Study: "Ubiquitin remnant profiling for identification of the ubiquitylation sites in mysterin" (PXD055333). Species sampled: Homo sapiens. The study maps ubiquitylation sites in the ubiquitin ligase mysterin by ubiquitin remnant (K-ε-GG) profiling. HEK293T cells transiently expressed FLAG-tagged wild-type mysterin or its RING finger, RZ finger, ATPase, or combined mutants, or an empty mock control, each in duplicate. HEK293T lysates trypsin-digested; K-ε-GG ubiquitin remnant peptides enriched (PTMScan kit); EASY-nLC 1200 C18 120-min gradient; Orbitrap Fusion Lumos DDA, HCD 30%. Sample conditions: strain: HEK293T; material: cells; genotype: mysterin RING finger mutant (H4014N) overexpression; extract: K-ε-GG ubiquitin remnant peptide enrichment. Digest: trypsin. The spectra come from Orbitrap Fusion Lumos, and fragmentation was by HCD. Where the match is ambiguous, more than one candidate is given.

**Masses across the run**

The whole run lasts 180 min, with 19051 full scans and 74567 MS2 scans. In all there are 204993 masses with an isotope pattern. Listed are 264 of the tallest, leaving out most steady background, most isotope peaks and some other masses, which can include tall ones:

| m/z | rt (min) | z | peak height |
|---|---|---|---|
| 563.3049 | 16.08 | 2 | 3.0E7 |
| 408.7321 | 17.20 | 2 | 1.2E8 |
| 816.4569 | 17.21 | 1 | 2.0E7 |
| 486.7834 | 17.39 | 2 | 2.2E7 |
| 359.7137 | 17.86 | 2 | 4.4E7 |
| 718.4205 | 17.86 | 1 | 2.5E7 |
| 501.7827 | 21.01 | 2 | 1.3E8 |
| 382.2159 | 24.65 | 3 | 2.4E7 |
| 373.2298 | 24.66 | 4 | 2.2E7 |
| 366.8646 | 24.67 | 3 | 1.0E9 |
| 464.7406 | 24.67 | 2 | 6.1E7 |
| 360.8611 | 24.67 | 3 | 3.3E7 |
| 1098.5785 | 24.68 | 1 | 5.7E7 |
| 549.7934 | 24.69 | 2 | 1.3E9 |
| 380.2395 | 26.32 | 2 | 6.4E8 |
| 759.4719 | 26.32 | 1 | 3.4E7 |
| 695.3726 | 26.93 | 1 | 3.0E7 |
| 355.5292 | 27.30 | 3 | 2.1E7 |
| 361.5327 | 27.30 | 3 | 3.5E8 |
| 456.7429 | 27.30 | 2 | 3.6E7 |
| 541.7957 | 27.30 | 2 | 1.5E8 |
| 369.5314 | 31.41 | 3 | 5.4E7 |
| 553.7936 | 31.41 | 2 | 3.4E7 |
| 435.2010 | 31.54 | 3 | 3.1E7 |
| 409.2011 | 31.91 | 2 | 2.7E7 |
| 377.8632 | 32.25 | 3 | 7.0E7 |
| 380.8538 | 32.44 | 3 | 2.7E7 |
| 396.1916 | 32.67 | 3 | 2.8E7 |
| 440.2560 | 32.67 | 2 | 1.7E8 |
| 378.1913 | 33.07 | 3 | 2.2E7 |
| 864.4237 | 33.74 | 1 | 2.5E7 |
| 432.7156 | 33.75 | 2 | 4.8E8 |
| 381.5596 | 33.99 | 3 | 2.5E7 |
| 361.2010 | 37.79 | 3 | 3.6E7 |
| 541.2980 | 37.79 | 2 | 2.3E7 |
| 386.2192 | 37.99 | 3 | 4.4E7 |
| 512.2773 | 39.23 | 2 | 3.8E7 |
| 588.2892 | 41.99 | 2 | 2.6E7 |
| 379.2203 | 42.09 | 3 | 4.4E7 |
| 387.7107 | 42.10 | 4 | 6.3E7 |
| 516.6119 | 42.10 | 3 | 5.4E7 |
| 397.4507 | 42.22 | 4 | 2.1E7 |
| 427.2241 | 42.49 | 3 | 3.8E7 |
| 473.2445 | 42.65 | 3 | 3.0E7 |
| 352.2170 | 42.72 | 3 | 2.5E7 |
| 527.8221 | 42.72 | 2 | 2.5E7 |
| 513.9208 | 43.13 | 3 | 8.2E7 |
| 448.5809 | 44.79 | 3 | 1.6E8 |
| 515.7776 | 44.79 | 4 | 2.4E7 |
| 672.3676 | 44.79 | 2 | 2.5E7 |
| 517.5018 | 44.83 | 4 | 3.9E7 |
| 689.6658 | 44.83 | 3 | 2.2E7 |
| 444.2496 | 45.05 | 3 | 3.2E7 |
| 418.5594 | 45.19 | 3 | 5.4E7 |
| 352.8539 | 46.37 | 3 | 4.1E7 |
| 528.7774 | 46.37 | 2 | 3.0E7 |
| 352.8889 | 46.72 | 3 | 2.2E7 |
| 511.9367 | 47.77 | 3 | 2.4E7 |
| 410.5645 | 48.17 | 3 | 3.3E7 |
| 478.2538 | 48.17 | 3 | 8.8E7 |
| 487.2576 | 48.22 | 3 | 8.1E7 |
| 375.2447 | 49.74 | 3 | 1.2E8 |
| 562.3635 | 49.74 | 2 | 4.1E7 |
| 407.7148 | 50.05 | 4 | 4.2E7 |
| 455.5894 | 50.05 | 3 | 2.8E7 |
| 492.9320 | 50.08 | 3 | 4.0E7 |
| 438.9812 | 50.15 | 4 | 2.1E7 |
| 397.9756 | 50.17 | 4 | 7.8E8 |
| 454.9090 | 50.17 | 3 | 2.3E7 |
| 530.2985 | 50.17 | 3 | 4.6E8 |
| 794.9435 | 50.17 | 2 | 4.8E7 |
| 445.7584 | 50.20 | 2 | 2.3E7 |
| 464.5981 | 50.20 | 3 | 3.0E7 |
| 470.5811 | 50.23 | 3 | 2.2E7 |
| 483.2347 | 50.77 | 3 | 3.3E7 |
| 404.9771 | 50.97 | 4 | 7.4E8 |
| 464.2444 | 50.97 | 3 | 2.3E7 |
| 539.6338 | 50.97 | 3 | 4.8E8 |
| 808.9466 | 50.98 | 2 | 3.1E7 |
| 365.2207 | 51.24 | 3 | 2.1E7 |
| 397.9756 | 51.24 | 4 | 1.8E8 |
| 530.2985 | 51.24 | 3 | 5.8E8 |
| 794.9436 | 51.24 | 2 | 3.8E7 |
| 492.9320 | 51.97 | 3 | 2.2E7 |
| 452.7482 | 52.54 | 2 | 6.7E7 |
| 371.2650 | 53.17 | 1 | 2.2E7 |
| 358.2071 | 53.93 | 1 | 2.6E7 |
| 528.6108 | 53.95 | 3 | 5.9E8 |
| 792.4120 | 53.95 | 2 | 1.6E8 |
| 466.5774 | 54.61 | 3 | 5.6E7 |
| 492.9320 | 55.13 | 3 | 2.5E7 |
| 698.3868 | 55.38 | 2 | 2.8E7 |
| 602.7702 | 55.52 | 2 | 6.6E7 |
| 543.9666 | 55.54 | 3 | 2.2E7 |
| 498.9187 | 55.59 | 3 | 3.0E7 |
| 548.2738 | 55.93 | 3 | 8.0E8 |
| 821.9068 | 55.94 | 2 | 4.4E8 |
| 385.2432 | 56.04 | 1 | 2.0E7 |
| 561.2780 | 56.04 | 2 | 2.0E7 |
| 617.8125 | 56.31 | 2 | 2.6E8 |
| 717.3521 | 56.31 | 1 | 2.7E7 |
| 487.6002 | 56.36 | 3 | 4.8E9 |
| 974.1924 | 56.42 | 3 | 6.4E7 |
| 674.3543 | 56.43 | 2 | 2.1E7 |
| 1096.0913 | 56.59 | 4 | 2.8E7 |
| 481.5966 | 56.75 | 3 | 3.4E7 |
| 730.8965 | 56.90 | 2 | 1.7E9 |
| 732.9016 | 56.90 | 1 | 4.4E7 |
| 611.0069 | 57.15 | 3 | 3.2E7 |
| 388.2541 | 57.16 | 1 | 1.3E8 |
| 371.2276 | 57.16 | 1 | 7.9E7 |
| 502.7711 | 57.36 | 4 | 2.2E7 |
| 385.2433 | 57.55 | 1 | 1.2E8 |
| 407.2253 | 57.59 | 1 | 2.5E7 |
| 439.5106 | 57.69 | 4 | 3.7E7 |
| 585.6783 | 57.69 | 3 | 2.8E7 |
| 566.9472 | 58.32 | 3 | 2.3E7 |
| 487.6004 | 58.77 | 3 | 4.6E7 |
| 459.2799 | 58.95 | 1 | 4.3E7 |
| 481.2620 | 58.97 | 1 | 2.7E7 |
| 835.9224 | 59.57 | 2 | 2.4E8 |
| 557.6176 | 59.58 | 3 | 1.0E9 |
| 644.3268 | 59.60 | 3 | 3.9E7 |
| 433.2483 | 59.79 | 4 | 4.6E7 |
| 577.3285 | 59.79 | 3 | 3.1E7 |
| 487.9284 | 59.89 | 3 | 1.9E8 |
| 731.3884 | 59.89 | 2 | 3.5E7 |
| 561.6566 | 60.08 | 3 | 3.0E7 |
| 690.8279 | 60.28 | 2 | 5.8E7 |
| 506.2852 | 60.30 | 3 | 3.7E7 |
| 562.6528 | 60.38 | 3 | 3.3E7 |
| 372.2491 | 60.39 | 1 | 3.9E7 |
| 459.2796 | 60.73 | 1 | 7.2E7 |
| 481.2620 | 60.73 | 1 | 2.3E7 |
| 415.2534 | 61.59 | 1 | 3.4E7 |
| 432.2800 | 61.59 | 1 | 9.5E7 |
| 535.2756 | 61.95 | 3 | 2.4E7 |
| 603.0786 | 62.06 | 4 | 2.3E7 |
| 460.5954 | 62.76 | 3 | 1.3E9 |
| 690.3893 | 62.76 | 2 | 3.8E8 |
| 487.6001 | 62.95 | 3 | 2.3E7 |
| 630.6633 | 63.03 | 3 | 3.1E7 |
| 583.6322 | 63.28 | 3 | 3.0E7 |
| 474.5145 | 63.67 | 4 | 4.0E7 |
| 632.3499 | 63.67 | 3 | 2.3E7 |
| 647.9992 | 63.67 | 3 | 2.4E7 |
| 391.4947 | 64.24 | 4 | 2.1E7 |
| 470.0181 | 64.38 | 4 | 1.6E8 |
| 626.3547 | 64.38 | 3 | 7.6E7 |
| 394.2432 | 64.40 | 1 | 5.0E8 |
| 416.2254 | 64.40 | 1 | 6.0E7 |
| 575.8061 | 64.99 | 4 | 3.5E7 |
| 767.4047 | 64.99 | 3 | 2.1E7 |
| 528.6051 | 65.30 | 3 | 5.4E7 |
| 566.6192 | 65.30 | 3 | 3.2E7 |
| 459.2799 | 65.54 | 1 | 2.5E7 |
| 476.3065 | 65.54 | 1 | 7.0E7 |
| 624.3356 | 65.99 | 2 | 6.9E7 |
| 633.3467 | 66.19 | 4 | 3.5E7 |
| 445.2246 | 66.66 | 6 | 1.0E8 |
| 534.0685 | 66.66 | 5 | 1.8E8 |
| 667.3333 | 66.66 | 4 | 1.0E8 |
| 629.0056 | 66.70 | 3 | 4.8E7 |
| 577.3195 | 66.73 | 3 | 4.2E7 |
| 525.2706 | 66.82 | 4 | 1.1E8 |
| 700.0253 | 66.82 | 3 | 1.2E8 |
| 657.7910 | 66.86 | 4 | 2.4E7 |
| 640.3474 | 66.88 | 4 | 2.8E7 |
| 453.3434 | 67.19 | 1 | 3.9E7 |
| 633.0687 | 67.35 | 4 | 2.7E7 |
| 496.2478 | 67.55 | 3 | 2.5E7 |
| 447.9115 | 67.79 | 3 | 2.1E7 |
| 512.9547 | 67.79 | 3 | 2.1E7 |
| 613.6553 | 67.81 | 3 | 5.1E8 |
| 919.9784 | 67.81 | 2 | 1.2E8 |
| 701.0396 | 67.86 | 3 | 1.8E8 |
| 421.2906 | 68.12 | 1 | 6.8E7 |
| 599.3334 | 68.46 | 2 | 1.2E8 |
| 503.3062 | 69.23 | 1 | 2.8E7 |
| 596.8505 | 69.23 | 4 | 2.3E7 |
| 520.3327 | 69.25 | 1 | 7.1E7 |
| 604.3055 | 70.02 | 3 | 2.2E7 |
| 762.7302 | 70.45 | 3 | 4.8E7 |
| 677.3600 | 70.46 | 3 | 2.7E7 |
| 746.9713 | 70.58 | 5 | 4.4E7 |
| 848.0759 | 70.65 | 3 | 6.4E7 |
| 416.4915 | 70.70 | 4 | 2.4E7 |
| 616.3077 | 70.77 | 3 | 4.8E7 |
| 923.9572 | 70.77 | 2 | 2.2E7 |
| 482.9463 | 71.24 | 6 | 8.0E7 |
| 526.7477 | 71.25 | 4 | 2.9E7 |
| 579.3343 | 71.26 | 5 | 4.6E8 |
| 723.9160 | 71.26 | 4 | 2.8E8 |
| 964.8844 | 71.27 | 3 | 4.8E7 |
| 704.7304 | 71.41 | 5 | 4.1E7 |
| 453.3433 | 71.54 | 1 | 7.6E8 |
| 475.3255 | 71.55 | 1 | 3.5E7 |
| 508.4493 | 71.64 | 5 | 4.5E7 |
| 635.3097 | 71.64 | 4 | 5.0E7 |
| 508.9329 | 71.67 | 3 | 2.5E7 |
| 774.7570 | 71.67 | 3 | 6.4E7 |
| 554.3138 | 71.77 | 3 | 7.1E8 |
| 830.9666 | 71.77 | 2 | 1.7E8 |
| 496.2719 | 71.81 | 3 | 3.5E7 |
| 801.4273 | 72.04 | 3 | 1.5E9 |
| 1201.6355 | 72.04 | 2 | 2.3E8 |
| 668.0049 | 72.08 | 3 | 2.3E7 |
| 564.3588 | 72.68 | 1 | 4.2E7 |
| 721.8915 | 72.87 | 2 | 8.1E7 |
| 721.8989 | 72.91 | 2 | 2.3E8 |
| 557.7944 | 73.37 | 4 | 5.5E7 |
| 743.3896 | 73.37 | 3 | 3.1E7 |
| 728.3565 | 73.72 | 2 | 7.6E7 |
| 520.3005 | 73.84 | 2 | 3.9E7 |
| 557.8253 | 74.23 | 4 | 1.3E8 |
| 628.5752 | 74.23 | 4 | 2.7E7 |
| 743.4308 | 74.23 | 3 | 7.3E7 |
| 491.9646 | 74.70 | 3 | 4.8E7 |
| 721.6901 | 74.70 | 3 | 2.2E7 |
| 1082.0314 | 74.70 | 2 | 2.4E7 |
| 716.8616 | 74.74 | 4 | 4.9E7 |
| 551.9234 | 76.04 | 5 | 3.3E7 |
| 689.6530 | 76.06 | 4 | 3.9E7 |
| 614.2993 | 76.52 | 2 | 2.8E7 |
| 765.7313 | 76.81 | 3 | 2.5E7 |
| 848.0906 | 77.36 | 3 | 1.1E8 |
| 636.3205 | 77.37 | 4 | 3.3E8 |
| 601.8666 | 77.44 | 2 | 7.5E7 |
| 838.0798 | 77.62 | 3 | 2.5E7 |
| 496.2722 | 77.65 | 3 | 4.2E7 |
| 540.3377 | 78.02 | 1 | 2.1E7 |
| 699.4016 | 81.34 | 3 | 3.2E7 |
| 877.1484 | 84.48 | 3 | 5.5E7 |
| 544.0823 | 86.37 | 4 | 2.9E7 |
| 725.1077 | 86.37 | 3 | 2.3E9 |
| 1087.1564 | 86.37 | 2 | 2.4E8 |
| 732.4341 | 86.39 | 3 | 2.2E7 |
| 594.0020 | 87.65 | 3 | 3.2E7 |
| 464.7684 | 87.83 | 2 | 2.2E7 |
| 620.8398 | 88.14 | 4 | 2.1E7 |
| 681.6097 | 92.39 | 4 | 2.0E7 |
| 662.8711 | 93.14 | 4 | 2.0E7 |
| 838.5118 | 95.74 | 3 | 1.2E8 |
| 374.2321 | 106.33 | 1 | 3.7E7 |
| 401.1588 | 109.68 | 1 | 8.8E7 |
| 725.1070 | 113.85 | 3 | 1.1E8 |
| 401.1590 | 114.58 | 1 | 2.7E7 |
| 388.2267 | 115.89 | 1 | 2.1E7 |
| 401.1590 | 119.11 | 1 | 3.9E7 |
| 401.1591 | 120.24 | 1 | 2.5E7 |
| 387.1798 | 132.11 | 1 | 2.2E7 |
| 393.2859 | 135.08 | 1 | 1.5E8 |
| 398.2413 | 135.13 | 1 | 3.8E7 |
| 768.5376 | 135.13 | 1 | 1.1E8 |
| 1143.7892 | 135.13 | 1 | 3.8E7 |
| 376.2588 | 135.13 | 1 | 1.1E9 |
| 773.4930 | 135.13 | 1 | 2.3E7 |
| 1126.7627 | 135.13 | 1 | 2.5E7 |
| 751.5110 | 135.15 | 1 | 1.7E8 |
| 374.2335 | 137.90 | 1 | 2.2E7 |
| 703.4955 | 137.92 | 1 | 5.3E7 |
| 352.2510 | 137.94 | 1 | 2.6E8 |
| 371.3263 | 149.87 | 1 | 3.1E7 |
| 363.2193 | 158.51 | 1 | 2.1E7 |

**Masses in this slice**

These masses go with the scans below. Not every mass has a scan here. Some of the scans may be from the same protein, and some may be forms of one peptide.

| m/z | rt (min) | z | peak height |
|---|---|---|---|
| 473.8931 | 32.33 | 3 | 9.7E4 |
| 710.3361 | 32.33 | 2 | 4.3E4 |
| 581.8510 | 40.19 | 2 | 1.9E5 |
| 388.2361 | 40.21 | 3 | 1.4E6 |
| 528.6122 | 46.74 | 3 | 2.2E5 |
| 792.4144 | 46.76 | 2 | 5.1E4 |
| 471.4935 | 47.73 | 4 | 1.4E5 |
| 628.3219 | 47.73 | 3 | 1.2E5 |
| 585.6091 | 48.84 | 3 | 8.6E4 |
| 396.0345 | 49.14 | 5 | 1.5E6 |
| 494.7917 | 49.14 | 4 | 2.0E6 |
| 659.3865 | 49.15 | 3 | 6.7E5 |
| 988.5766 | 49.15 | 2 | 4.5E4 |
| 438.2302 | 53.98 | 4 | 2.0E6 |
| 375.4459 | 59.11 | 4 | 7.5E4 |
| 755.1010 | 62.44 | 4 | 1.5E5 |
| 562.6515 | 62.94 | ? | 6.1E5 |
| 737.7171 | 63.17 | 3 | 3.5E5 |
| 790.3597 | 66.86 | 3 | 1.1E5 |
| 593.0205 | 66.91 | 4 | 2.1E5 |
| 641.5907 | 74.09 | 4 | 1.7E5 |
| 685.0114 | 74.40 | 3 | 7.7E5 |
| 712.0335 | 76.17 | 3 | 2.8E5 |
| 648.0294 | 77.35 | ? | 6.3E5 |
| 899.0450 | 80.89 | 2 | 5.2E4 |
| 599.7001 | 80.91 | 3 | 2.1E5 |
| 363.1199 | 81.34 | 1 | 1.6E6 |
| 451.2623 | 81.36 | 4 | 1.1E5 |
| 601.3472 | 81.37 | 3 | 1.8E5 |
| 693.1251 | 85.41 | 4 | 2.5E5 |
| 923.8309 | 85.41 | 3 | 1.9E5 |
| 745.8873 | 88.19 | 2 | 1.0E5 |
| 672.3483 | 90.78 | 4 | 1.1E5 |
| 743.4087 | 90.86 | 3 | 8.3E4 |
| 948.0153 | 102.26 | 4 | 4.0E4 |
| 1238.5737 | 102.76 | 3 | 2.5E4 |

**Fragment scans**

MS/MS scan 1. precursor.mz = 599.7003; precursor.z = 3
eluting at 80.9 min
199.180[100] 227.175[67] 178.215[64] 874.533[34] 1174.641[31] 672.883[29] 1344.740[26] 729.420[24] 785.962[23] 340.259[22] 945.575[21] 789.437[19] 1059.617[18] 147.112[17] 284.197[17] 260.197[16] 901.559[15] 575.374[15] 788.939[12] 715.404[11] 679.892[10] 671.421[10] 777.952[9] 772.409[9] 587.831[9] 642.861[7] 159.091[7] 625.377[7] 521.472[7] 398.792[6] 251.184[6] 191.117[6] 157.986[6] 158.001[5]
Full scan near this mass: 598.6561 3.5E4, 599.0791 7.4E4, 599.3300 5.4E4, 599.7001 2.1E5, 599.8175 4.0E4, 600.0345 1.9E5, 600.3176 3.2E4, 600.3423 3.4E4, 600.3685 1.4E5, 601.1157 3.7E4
Likeliest peptide: ILLLGLDNAGK[GG]TTLLK [secure]
Source protein: ADP-ribosylation factor-like protein 3 (ARL3, P36405)
Peak annotations: a2 199.18 | b2 227.18 | y7 874.53 | y10 1174.64 | y12++ 672.88 | y12 1344.74 | y13++ 729.42 | y14++ 785.96 | b3 340.26 | y8 945.58 | y9 1059.62 | y1 147.11 | int(LLG) 284.20 | y2 260.20 | y5 575.37 | y10++ 587.83

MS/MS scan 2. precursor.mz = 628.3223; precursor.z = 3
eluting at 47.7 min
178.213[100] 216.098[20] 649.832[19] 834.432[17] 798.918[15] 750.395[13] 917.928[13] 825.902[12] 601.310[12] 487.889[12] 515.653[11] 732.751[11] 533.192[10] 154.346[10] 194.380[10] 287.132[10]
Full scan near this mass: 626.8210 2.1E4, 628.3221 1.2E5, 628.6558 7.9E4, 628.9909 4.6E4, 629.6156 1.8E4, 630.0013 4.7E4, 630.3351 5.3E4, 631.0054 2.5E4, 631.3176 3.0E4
Likeliest peptide: SQAALNPHNTVFDAK[GG]R [probable]
Source protein: Heat shock 70 kDa protein 6 (HSPA6, P17066) (or a close relative)
Peak annotations: b2 216.10 | y10++ 649.83 | y14++ 834.43 | y13++ 798.92 | y5 750.40 | y9++ 601.31 | b3 287.13

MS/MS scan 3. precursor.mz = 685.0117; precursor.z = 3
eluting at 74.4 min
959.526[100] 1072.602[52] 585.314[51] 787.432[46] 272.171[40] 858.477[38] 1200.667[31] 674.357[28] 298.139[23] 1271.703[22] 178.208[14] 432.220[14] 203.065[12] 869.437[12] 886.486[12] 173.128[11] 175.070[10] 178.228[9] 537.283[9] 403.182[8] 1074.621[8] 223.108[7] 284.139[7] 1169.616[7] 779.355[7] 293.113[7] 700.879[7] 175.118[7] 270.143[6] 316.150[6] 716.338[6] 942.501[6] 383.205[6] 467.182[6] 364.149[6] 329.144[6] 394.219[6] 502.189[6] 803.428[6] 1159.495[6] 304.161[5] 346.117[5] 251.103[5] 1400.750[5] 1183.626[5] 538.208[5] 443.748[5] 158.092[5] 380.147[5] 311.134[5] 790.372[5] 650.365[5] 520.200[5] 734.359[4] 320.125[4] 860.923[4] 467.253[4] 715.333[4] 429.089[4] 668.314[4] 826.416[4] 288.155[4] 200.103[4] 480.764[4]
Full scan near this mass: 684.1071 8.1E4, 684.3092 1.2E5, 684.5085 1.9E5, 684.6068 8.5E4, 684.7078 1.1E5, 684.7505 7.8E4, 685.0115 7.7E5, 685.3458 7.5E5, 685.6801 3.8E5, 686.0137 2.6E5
Likeliest peptide: DSISSYEAQITALK[GG]QER [secure]
Source protein: Rab GTPase-binding effector protein 2 (RABEP2, Q9H5N1)
Peak annotations: y7 959.53 | y8 1072.60 | y5 787.43 | y6 858.48 | y9 1200.67 | y4 674.36 | b3-H2O 298.14 | y10 1271.70 | y3 432.22 | b2 203.07 | y14++ 869.44 | a2 175.07 | b4 403.18 | int(SY-CO) 223.11 | int(YE) 293.11 | y11++ 700.88 | y1 175.12 | b3 316.15 | y7-NH3 942.50 | int(YEA) 364.15 | int(EAQ) 329.14 | y5++ 394.22 | y2 304.16 | int(SY) 251.10 | y11 1400.75 | y9-NH3 1183.63 | y1-NH3 158.09 | int(SYE) 380.15 | int(EAQ-H2O) 311.13 | y14-NH3++ 860.92 | a3 288.16 | int(AQ) 200.10

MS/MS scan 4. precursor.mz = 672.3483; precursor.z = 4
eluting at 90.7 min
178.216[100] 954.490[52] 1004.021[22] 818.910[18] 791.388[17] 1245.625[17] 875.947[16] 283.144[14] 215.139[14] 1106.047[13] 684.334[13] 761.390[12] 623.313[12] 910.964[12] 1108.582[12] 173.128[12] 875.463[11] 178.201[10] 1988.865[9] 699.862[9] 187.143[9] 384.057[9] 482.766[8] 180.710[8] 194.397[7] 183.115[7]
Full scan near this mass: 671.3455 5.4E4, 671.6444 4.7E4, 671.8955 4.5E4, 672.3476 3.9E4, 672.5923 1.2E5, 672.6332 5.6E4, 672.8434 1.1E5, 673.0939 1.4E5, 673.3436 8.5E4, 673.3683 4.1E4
Likeliest peptide: not identified

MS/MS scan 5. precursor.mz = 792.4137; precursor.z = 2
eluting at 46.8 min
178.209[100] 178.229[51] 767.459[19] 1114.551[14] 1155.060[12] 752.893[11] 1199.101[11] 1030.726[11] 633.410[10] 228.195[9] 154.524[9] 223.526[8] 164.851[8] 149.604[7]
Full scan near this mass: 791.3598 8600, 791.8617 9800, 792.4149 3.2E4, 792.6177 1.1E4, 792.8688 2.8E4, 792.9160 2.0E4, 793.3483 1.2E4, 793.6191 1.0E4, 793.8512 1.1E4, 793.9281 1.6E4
Likeliest peptide: IVEQDTMPPK[GG]GVR [uncertain]
Source protein: ATP-dependent RNA helicase DDX3X (DDX3X, O00571) (or a close relative), if the peptide is right
Peak annotations: y6 767.46 | y9 1114.55

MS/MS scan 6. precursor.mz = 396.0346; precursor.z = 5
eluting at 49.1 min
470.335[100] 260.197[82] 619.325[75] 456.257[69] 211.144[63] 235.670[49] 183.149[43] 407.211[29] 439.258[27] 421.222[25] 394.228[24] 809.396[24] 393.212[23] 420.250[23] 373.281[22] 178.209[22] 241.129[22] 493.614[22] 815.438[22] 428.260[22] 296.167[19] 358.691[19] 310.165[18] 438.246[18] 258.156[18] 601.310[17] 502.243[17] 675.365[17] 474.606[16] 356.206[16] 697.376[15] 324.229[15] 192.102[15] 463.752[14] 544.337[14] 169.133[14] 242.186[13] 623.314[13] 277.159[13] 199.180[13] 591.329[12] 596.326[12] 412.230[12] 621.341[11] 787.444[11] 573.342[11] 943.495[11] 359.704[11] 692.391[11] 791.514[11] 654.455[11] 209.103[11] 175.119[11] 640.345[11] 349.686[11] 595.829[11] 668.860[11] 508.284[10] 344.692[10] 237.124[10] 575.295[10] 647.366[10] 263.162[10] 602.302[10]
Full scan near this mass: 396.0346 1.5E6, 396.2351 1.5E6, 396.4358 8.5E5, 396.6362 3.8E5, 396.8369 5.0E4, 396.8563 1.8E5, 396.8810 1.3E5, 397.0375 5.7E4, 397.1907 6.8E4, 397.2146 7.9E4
Likeliest peptide: YTRPTPVQK[GG]HAIPIIK [secure]
Source protein: ATP-dependent RNA helicase DDX3X (DDX3X, O00571) (or a close relative)
Peak annotations: y4 470.34 | y2 260.20 | b5 619.33 | int(TRPT) 456.26 | y4++ 235.67 | b3 421.22 | y3 373.28 | b7 815.44 | b6++ 358.69 | b5++ 310.17 | b5-H2O 601.31 | b11++ 697.38 | int(IPI) 324.23 | y2-H2O 242.19 | a5 591.33 | a7 787.44 | b8 943.50 | y7 791.51 | y6 654.46 | b6-H2O++ 349.69 | a2 237.12 | b5-NH3 602.30

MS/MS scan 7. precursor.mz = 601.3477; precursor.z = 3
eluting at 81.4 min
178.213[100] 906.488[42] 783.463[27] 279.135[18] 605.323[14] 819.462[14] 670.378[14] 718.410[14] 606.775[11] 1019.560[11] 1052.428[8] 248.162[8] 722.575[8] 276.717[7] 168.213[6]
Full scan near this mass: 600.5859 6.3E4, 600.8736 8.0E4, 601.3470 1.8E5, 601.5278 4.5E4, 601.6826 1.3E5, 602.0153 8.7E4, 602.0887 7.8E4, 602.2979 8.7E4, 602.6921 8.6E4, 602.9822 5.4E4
Likeliest peptide: LKGLEELISTLK[GG]DTK [secure]
Source protein: Centrosomal protein of 290 kDa (CEP290, O15078)
Peak annotations: y7 906.49 | b7 783.46 | y4 605.32 | y6 819.46 | b6 670.38 | y5 718.41 | y8 1019.56 | y2 248.16

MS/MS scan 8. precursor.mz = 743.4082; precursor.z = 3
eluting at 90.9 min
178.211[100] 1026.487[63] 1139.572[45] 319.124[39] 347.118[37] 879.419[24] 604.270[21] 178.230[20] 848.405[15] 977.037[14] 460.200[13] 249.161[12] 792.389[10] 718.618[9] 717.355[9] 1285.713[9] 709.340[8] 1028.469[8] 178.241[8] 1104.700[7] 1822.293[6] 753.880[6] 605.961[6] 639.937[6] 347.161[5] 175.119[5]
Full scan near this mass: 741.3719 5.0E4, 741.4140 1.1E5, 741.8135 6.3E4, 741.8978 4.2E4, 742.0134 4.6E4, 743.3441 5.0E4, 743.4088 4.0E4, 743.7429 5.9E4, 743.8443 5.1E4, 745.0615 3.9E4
Likeliest peptide: YIPQVK[GG]TPLLLMLGQEDR [uncertain]
Source protein: Acylamino-acid-releasing enzyme (APEH, P13798), if the peptide is right
Peak annotations: y5 604.27 | y7 848.41 | a2 249.16 | y6 717.36 | y1 175.12
Likely co-fragmented peptide: C[Carbamidomethyl]WIFSC[Carbamidomethyl]LNVMR, 2+, precursor 743.34. Ions: b2 347.12 | b3 460.20 | y6 792.39 | y7 879.42 | y8 1026.49 | y9 1139.57

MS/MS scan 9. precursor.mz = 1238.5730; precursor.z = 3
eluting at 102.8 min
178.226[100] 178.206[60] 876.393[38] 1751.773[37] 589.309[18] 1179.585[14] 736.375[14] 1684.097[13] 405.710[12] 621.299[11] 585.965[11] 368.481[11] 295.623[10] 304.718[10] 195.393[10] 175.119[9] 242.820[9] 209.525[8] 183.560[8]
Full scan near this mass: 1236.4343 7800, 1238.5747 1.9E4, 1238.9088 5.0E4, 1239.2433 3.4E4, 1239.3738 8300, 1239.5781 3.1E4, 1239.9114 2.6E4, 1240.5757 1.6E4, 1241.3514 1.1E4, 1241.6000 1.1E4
Likeliest peptide: LC[Carbamidomethyl]K[GG]DGTWTTVLVDDMLPC[Carbamidomethyl]DEAGC[Carbamidomethyl]LLFSQAQR [uncertain]
Source protein: Calpain-15 (CAPN15, O75808), if the peptide is right
Peak annotations: y15++ 876.39 | y15 1751.77 | y5 589.31 | y10 1179.59 | y6 736.38 | y1 175.12

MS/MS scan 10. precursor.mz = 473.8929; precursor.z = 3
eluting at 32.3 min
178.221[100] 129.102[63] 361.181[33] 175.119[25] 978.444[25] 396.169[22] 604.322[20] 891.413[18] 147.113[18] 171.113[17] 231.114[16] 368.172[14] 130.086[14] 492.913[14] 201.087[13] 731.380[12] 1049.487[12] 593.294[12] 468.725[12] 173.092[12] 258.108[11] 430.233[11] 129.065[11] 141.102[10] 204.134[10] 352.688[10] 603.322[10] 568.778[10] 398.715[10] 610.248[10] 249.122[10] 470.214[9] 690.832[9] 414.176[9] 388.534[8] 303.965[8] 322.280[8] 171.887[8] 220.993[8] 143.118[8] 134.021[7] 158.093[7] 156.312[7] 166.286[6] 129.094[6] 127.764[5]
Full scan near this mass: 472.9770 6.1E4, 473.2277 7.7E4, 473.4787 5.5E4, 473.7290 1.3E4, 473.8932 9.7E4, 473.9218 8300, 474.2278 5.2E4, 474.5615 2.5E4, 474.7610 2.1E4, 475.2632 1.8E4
Likeliest peptide: LGAEASC[Carbamidomethyl]QK[GG]GER [secure]
Source protein: TATA box-binding protein-associated factor RNA polymerase I subunit C (TAF1C, Q15572)
Peak annotations: y3 361.18 | y1 175.12 | y7 978.44 | y6 891.41 | b2 171.11 | y5 731.38 | y8 1049.49 | int(GAE) 258.11 | y4 603.32 | a2 143.12 | y1-NH3 158.09

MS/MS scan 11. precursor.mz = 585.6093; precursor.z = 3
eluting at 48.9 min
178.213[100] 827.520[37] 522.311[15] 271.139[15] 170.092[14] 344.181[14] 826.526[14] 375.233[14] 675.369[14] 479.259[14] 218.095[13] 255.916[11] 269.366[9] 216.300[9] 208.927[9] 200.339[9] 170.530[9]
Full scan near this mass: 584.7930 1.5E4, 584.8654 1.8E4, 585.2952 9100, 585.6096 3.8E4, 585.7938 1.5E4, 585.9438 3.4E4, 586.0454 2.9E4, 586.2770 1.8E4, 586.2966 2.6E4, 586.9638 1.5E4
Likeliest peptide: NMSEAQSK[GG]NEFLSR [uncertain]
Source protein: Centrosomal protein of 290 kDa (CEP290, O15078), if the peptide is right
Peak annotations: y4 522.31 | y3 375.23 | a2 218.10

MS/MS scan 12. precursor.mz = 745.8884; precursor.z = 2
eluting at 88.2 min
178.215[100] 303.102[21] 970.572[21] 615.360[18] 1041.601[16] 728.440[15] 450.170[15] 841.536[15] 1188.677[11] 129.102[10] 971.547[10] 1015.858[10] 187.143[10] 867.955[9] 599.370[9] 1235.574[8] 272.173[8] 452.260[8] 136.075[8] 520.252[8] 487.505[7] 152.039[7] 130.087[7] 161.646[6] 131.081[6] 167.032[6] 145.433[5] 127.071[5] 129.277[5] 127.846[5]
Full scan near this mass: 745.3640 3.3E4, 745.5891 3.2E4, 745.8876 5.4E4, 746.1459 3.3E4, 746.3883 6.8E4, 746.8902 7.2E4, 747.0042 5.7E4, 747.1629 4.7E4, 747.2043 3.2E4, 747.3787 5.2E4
Likeliest peptide: [Acetyl]-MEFAELIK[GG]TPR [secure]
Source protein: Myotubularin-related protein 9 (MTMR9, Q96QG7)
Peak annotations: b2 303.10 | y7 970.57 | y4 615.36 | y8 1041.60 | y5 728.44 | b3 450.17 | y6 841.54 | y9 1188.68 | y2 272.17

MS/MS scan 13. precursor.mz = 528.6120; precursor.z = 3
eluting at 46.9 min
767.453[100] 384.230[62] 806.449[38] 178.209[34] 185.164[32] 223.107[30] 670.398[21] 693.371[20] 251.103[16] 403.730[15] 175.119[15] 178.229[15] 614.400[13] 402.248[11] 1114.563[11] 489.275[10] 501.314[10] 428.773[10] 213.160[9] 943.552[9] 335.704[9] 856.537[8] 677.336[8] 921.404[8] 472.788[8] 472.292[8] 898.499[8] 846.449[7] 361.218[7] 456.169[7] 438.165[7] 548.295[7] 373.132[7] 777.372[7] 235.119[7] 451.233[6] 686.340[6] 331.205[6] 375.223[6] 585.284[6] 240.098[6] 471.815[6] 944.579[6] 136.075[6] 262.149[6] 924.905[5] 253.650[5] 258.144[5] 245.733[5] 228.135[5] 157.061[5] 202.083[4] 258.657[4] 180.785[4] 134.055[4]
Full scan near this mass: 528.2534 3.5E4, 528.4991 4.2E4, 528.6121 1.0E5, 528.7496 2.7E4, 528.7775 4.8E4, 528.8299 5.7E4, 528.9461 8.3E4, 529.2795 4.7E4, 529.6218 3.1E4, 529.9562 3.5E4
Likeliest peptide: IVEQDTMPPK[GG]GVR [secure]
Source protein: ATP-dependent RNA helicase DDX3X (DDX3X, O00571) (or a close relative)
Peak annotations: y6 767.45 | y6++ 384.23 | a2 185.16 | y5 670.40 | y1 175.12 | y9 1114.56 | b2 213.16 | y5++ 335.70 | y11-H2O++ 677.34 | y7 898.50 | b6 686.34 | y3 331.21 | b5 585.28

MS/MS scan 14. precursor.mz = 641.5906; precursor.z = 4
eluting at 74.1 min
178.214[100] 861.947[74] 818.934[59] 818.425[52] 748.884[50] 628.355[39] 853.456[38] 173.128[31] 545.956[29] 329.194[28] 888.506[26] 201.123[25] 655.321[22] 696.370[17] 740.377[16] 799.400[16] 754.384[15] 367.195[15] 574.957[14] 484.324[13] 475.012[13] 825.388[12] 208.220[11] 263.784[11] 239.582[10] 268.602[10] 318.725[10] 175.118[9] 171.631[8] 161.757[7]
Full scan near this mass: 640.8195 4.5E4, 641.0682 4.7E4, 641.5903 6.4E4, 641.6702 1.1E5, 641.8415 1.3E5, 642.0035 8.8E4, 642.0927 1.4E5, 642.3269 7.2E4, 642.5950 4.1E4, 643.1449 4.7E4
Likeliest peptide: LHFQEVVLTPGDNPQFLGK[GG]PGR [probable]
Source protein: TATA box-binding protein-associated factor RNA polymerase I subunit C (TAF1C, Q15572)
Peak annotations: y13++ 748.88 | y5 628.36 | b7 853.46 | y3 329.19 | y7 888.51 | b5 655.32 | y13-NH3++ 740.38 | y14++ 799.40 | b6 754.38 | y1 175.12

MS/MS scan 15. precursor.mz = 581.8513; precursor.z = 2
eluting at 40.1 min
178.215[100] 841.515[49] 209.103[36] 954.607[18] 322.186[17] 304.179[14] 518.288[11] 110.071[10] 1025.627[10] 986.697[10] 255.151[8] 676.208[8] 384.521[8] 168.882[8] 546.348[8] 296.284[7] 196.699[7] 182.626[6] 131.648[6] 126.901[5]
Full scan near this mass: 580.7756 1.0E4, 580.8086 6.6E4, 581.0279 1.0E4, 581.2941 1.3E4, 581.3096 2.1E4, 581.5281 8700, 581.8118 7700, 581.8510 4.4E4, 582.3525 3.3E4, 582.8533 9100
Likeliest peptide: HAIPIIK[GG]EK [probable]; or HAIPIIKEK[GG] [outside chance]
Source protein: ATP-dependent RNA helicase DDX3X (DDX3X, O00571)
Peak annotations, taking the likeliest candidate: y6 841.52 | b2 209.10 | y7 954.61 | b3 322.19 | b3-H2O 304.18 | y3 518.29 | H immonium 110.07 | y8 1025.63

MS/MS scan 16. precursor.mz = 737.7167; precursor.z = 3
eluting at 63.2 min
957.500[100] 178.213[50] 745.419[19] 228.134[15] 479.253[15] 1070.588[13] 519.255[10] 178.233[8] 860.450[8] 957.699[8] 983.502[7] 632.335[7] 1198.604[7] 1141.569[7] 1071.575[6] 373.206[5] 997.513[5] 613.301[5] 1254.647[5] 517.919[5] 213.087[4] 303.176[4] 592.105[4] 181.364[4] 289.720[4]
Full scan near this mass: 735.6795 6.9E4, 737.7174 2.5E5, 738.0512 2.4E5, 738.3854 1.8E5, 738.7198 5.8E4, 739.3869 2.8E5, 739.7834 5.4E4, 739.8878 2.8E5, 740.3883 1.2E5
Likeliest peptide: VQQEQSK[GG]AQLPDLLSEQR [secure]
Source protein: Rab GTPase-binding effector protein 2 (RABEP2, Q9H5N1)
Peak annotations: y8 957.50 | y6 745.42 | b2 228.13 | y8++ 479.25 | y9 1070.59 | y4 519.26 | y7 860.45 | y16-H2O++ 983.50 | y5 632.34 | b9 1141.57 | y6++ 373.21 | b5 613.30 | b10 1254.65 | int(PD) 213.09 | y2 303.18

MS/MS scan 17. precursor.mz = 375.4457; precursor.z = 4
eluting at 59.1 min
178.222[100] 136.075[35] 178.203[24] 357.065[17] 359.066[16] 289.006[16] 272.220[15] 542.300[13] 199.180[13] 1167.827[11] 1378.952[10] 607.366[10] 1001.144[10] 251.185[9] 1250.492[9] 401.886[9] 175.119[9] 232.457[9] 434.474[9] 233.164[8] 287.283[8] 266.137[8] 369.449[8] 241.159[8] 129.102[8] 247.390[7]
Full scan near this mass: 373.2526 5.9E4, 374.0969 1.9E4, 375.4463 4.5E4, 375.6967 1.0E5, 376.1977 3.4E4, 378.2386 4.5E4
Likeliest peptide: not identified

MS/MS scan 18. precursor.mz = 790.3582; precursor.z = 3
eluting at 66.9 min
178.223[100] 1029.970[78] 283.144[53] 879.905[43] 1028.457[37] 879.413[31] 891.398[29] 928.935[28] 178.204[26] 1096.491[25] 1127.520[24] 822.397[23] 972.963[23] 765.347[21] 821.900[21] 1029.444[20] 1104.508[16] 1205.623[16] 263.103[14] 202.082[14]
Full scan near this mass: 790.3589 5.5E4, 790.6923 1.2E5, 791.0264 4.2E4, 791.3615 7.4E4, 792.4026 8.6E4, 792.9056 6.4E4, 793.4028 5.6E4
Likeliest peptide: YFDSVDIC[Carbamidomethyl]K[GG]VHSDWQEAR [probable]
Source protein: Calpain-15 (CAPN15, O75808)
Peak annotations: y16++ 1029.97 | a2 283.14 | y8 1028.46 | y13++ 879.41 | y7 891.40 | y14++ 928.94 | y9 1127.52 | y12++ 13C 822.40 | y11++ 765.35 | y12++ 821.90 | int(FD) 263.10

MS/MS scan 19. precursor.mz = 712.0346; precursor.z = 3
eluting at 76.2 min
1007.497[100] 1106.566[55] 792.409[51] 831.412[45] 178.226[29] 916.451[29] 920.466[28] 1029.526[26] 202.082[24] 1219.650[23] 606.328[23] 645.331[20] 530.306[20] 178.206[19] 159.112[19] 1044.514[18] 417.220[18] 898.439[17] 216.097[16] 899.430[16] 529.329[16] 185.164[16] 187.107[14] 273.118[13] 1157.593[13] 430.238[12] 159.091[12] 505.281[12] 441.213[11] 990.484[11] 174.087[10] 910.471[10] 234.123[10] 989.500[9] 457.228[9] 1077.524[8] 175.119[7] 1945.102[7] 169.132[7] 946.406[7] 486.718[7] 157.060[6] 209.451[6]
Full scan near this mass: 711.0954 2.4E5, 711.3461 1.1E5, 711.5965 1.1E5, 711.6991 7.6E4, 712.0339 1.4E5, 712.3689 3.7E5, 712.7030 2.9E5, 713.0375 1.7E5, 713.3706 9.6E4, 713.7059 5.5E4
Likeliest peptide: SVQSQGFK[GG]LNVWDIGGQR as its M+1 isotope [probable]
Source protein: ADP-ribosylation factor-like protein 3 (ARL3, P36405)
Peak annotations: y7 831.41 | y6 645.33 | y5 530.31 | a2 159.11 | y9 1044.51 | y4 417.22 | b2 187.11 | int(SQG) 273.12 | y10 1157.59 | W immonium 159.09 | y8-NH3++ 457.23 | y1 175.12

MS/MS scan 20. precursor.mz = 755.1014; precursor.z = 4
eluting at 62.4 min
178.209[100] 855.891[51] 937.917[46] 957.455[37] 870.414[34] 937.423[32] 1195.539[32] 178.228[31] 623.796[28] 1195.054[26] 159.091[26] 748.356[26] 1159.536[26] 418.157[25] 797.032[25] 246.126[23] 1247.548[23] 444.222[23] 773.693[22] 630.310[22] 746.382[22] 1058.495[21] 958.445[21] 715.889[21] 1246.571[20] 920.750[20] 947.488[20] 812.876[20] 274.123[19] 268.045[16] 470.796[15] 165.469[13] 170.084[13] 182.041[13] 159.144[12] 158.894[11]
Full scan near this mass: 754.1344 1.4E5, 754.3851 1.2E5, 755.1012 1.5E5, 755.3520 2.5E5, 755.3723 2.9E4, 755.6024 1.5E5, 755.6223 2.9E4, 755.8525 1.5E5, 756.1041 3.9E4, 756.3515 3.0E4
Likeliest peptide: WAC[Carbamidomethyl]LVAGGSK[GG]YSEFTSTTSGTGHNQTR [probable]
Source protein: Adhesion G protein-coupled receptor E5 (ADGRE5, P48960)
Peak annotations: y16++ 855.89 | y17++ 13C 937.92 | y9 957.46 | y8 870.41 | y17++ 937.42 | y12++ 623.80 | W immonium 159.09 | y11 1159.54 | b3 418.16 | int(GGSK[GG]) 444.22 | b5 630.31 | y10 1058.50 | y12 1246.57 | y25+++ 920.75

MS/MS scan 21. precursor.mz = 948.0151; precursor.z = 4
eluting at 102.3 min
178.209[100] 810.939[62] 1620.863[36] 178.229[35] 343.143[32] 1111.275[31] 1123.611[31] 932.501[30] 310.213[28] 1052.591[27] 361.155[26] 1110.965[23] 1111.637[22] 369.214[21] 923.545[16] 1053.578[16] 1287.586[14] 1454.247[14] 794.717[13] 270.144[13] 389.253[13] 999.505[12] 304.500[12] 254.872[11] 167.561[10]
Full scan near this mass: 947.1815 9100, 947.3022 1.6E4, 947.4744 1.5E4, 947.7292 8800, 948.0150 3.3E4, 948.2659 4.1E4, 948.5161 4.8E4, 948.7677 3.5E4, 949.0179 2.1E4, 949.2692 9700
Likeliest peptide: LSC[Carbamidomethyl]VPVLIFANK[GG]QDLLTAAPASEIAEGLNLHTIR [uncertain]
Source protein: ADP-ribosylation factor-like protein 3 (ARL3, P36405), if the peptide is right
Peak annotations: y15++ 810.94 | y15 1620.86 | b3-H2O 343.14 | y10 1123.61 | y18++ 932.50 | int(PVL) 310.21 | y9 1052.59 | b3 361.16 | y8 923.55 | y26++ 1454.25 | y3 389.25

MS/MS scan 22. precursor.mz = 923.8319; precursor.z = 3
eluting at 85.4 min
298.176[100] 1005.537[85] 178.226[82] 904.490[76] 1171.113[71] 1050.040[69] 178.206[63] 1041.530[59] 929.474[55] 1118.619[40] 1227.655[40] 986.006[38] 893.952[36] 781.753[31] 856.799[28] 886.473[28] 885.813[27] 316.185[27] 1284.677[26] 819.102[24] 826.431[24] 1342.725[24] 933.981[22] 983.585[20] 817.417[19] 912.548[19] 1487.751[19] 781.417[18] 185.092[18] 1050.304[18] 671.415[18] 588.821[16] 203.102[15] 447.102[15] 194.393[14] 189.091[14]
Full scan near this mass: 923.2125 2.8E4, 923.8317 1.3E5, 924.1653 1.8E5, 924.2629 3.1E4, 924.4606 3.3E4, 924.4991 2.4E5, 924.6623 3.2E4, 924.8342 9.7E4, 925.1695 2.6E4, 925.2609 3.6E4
Likeliest peptide: TTLLK[GG]QLASEDISHITPTQGFNIK [probable]
Source protein: ADP-ribosylation factor-like protein 3 (ARL3, P36405)
Peak annotations: b3-H2O 298.18 | y9 1005.54 | y8 904.49 | y20++ 1171.11 | y19++ 1050.04 | y19-NH3++ 1041.53 | y17++ 929.47 | y10 1118.62 | y21++ 1227.66 | y18++ 986.01 | y16++ 893.95 | y8-H2O 886.47 | b3 316.19 | b14++ 826.43 | y12 1342.73 | b8 983.59 | b14-H2O++ 817.42 | b7 912.55 | b2-H2O 185.09 | b5 671.42 | b2 203.10

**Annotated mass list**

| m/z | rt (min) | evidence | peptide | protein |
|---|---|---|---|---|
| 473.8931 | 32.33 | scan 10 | LGAEASC[Carbamidomethyl]QK[GG]GER | TAF1C |
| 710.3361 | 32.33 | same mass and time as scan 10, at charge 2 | LGAEASC[Carbamidomethyl]QK[GG]GER | TAF1C |
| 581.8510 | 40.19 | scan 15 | HAIPIIK[GG]EK (site uncertain) | DDX3X |
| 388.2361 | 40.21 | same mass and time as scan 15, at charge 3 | HAIPIIK[GG]EK (site uncertain) | DDX3X |
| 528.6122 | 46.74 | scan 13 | IVEQDTMPPK[GG]GVR | DDX3X (or a close relative) |
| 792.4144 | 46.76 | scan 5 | IVEQDTMPPK[GG]GVR (uncertain) | DDX3X (or a close relative), if the peptide is right |
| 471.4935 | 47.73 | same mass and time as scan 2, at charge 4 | SQAALNPHNTVFDAK[GG]R | HSPA6 (or a close relative) |
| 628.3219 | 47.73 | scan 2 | SQAALNPHNTVFDAK[GG]R | HSPA6 (or a close relative) |
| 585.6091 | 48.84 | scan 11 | NMSEAQSK[GG]NEFLSR (uncertain) | CEP290, if the peptide is right |
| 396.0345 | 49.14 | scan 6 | YTRPTPVQK[GG]HAIPIIK | DDX3X (or a close relative) |
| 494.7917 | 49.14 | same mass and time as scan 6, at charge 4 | YTRPTPVQK[GG]HAIPIIK | DDX3X (or a close relative) |
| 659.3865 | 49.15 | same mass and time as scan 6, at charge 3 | YTRPTPVQK[GG]HAIPIIK | DDX3X (or a close relative) |
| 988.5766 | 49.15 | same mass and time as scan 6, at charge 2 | YTRPTPVQK[GG]HAIPIIK | DDX3X (or a close relative) |
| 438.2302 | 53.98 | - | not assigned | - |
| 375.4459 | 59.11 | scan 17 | not assigned | - |
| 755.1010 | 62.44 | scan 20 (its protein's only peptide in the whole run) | WAC[Carbamidomethyl]LVAGGSK[GG]YSEFTSTTSGTGHNQTR | ADGRE5 (rests on one peptide) |
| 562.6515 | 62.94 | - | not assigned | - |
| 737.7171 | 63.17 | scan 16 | VQQEQSK[GG]AQLPDLLSEQR | RABEP2 |
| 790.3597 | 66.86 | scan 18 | YFDSVDIC[Carbamidomethyl]K[GG]VHSDWQEAR | CAPN15 |
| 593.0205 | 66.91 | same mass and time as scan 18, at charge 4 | YFDSVDIC[Carbamidomethyl]K[GG]VHSDWQEAR | CAPN15 |
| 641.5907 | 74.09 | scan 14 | LHFQEVVLTPGDNPQFLGK[GG]PGR | TAF1C |
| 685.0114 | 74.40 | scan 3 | DSISSYEAQITALK[GG]QER | RABEP2 |
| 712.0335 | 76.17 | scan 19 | SVQSQGFK[GG]LNVWDIGGQR as its M+1 isotope | ARL3 |
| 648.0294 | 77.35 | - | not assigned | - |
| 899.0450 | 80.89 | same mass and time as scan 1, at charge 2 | ILLLGLDNAGK[GG]TTLLK | ARL3 |
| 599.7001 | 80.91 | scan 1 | ILLLGLDNAGK[GG]TTLLK | ARL3 |
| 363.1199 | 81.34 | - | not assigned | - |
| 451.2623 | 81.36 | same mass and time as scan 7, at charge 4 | LKGLEELISTLK[GG]DTK | CEP290 |
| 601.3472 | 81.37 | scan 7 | LKGLEELISTLK[GG]DTK | CEP290 |
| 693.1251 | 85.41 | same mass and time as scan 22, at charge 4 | TTLLK[GG]QLASEDISHITPTQGFNIK | ARL3 |
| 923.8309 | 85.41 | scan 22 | TTLLK[GG]QLASEDISHITPTQGFNIK | ARL3 |
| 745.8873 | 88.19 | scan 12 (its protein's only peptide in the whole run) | [Acetyl]-MEFAELIK[GG]TPR | MTMR9 (rests on one peptide) |
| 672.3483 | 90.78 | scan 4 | not assigned | - |
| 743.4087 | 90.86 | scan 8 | YIPQVK[GG]TPLLLMLGQEDR (uncertain) | APEH, if the peptide is right |
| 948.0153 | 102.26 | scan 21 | LSC[Carbamidomethyl]VPVLIFANK[GG]QDLLTAAPASEIAEGLNLHTIR (uncertain) | ARL3, if the peptide is right |
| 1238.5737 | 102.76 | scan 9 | LC[Carbamidomethyl]K[GG]DGTWTTVLVDDMLPC[Carbamidomethyl]DEAGC[Carbamidomethyl]LLFSQAQR (uncertain) | CAPN15, if the peptide is right |

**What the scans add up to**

- Scans 1, 19 and 22: 3 peptides of ADP-ribosylation factor-like protein 3 (ARL3, P36405). These scans cover residues 20-72 of its 182 residues. Scan 21 may belong here too.
- Scans 3 and 16: 2 peptides of Rab GTPase-binding effector protein 2 (RABEP2, Q9H5N1). These scans cover residues 92-108 and 491-508 of its 569 residues.
- Scans 6, 13 and 15: 3 peptides of ATP-dependent RNA helicase DDX3X (DDX3X, O00571). These scans cover residues 200-217 and 364-376 of its 662 residues. 2 of the peptides could also come from a close relative. Scan 5 may belong here too.
- Scans 10 and 14: 2 peptides of TATA box-binding protein-associated factor RNA polymerase I subunit C (TAF1C, Q15572). These scans cover residues 240-261 and 426-437 of its 869 residues.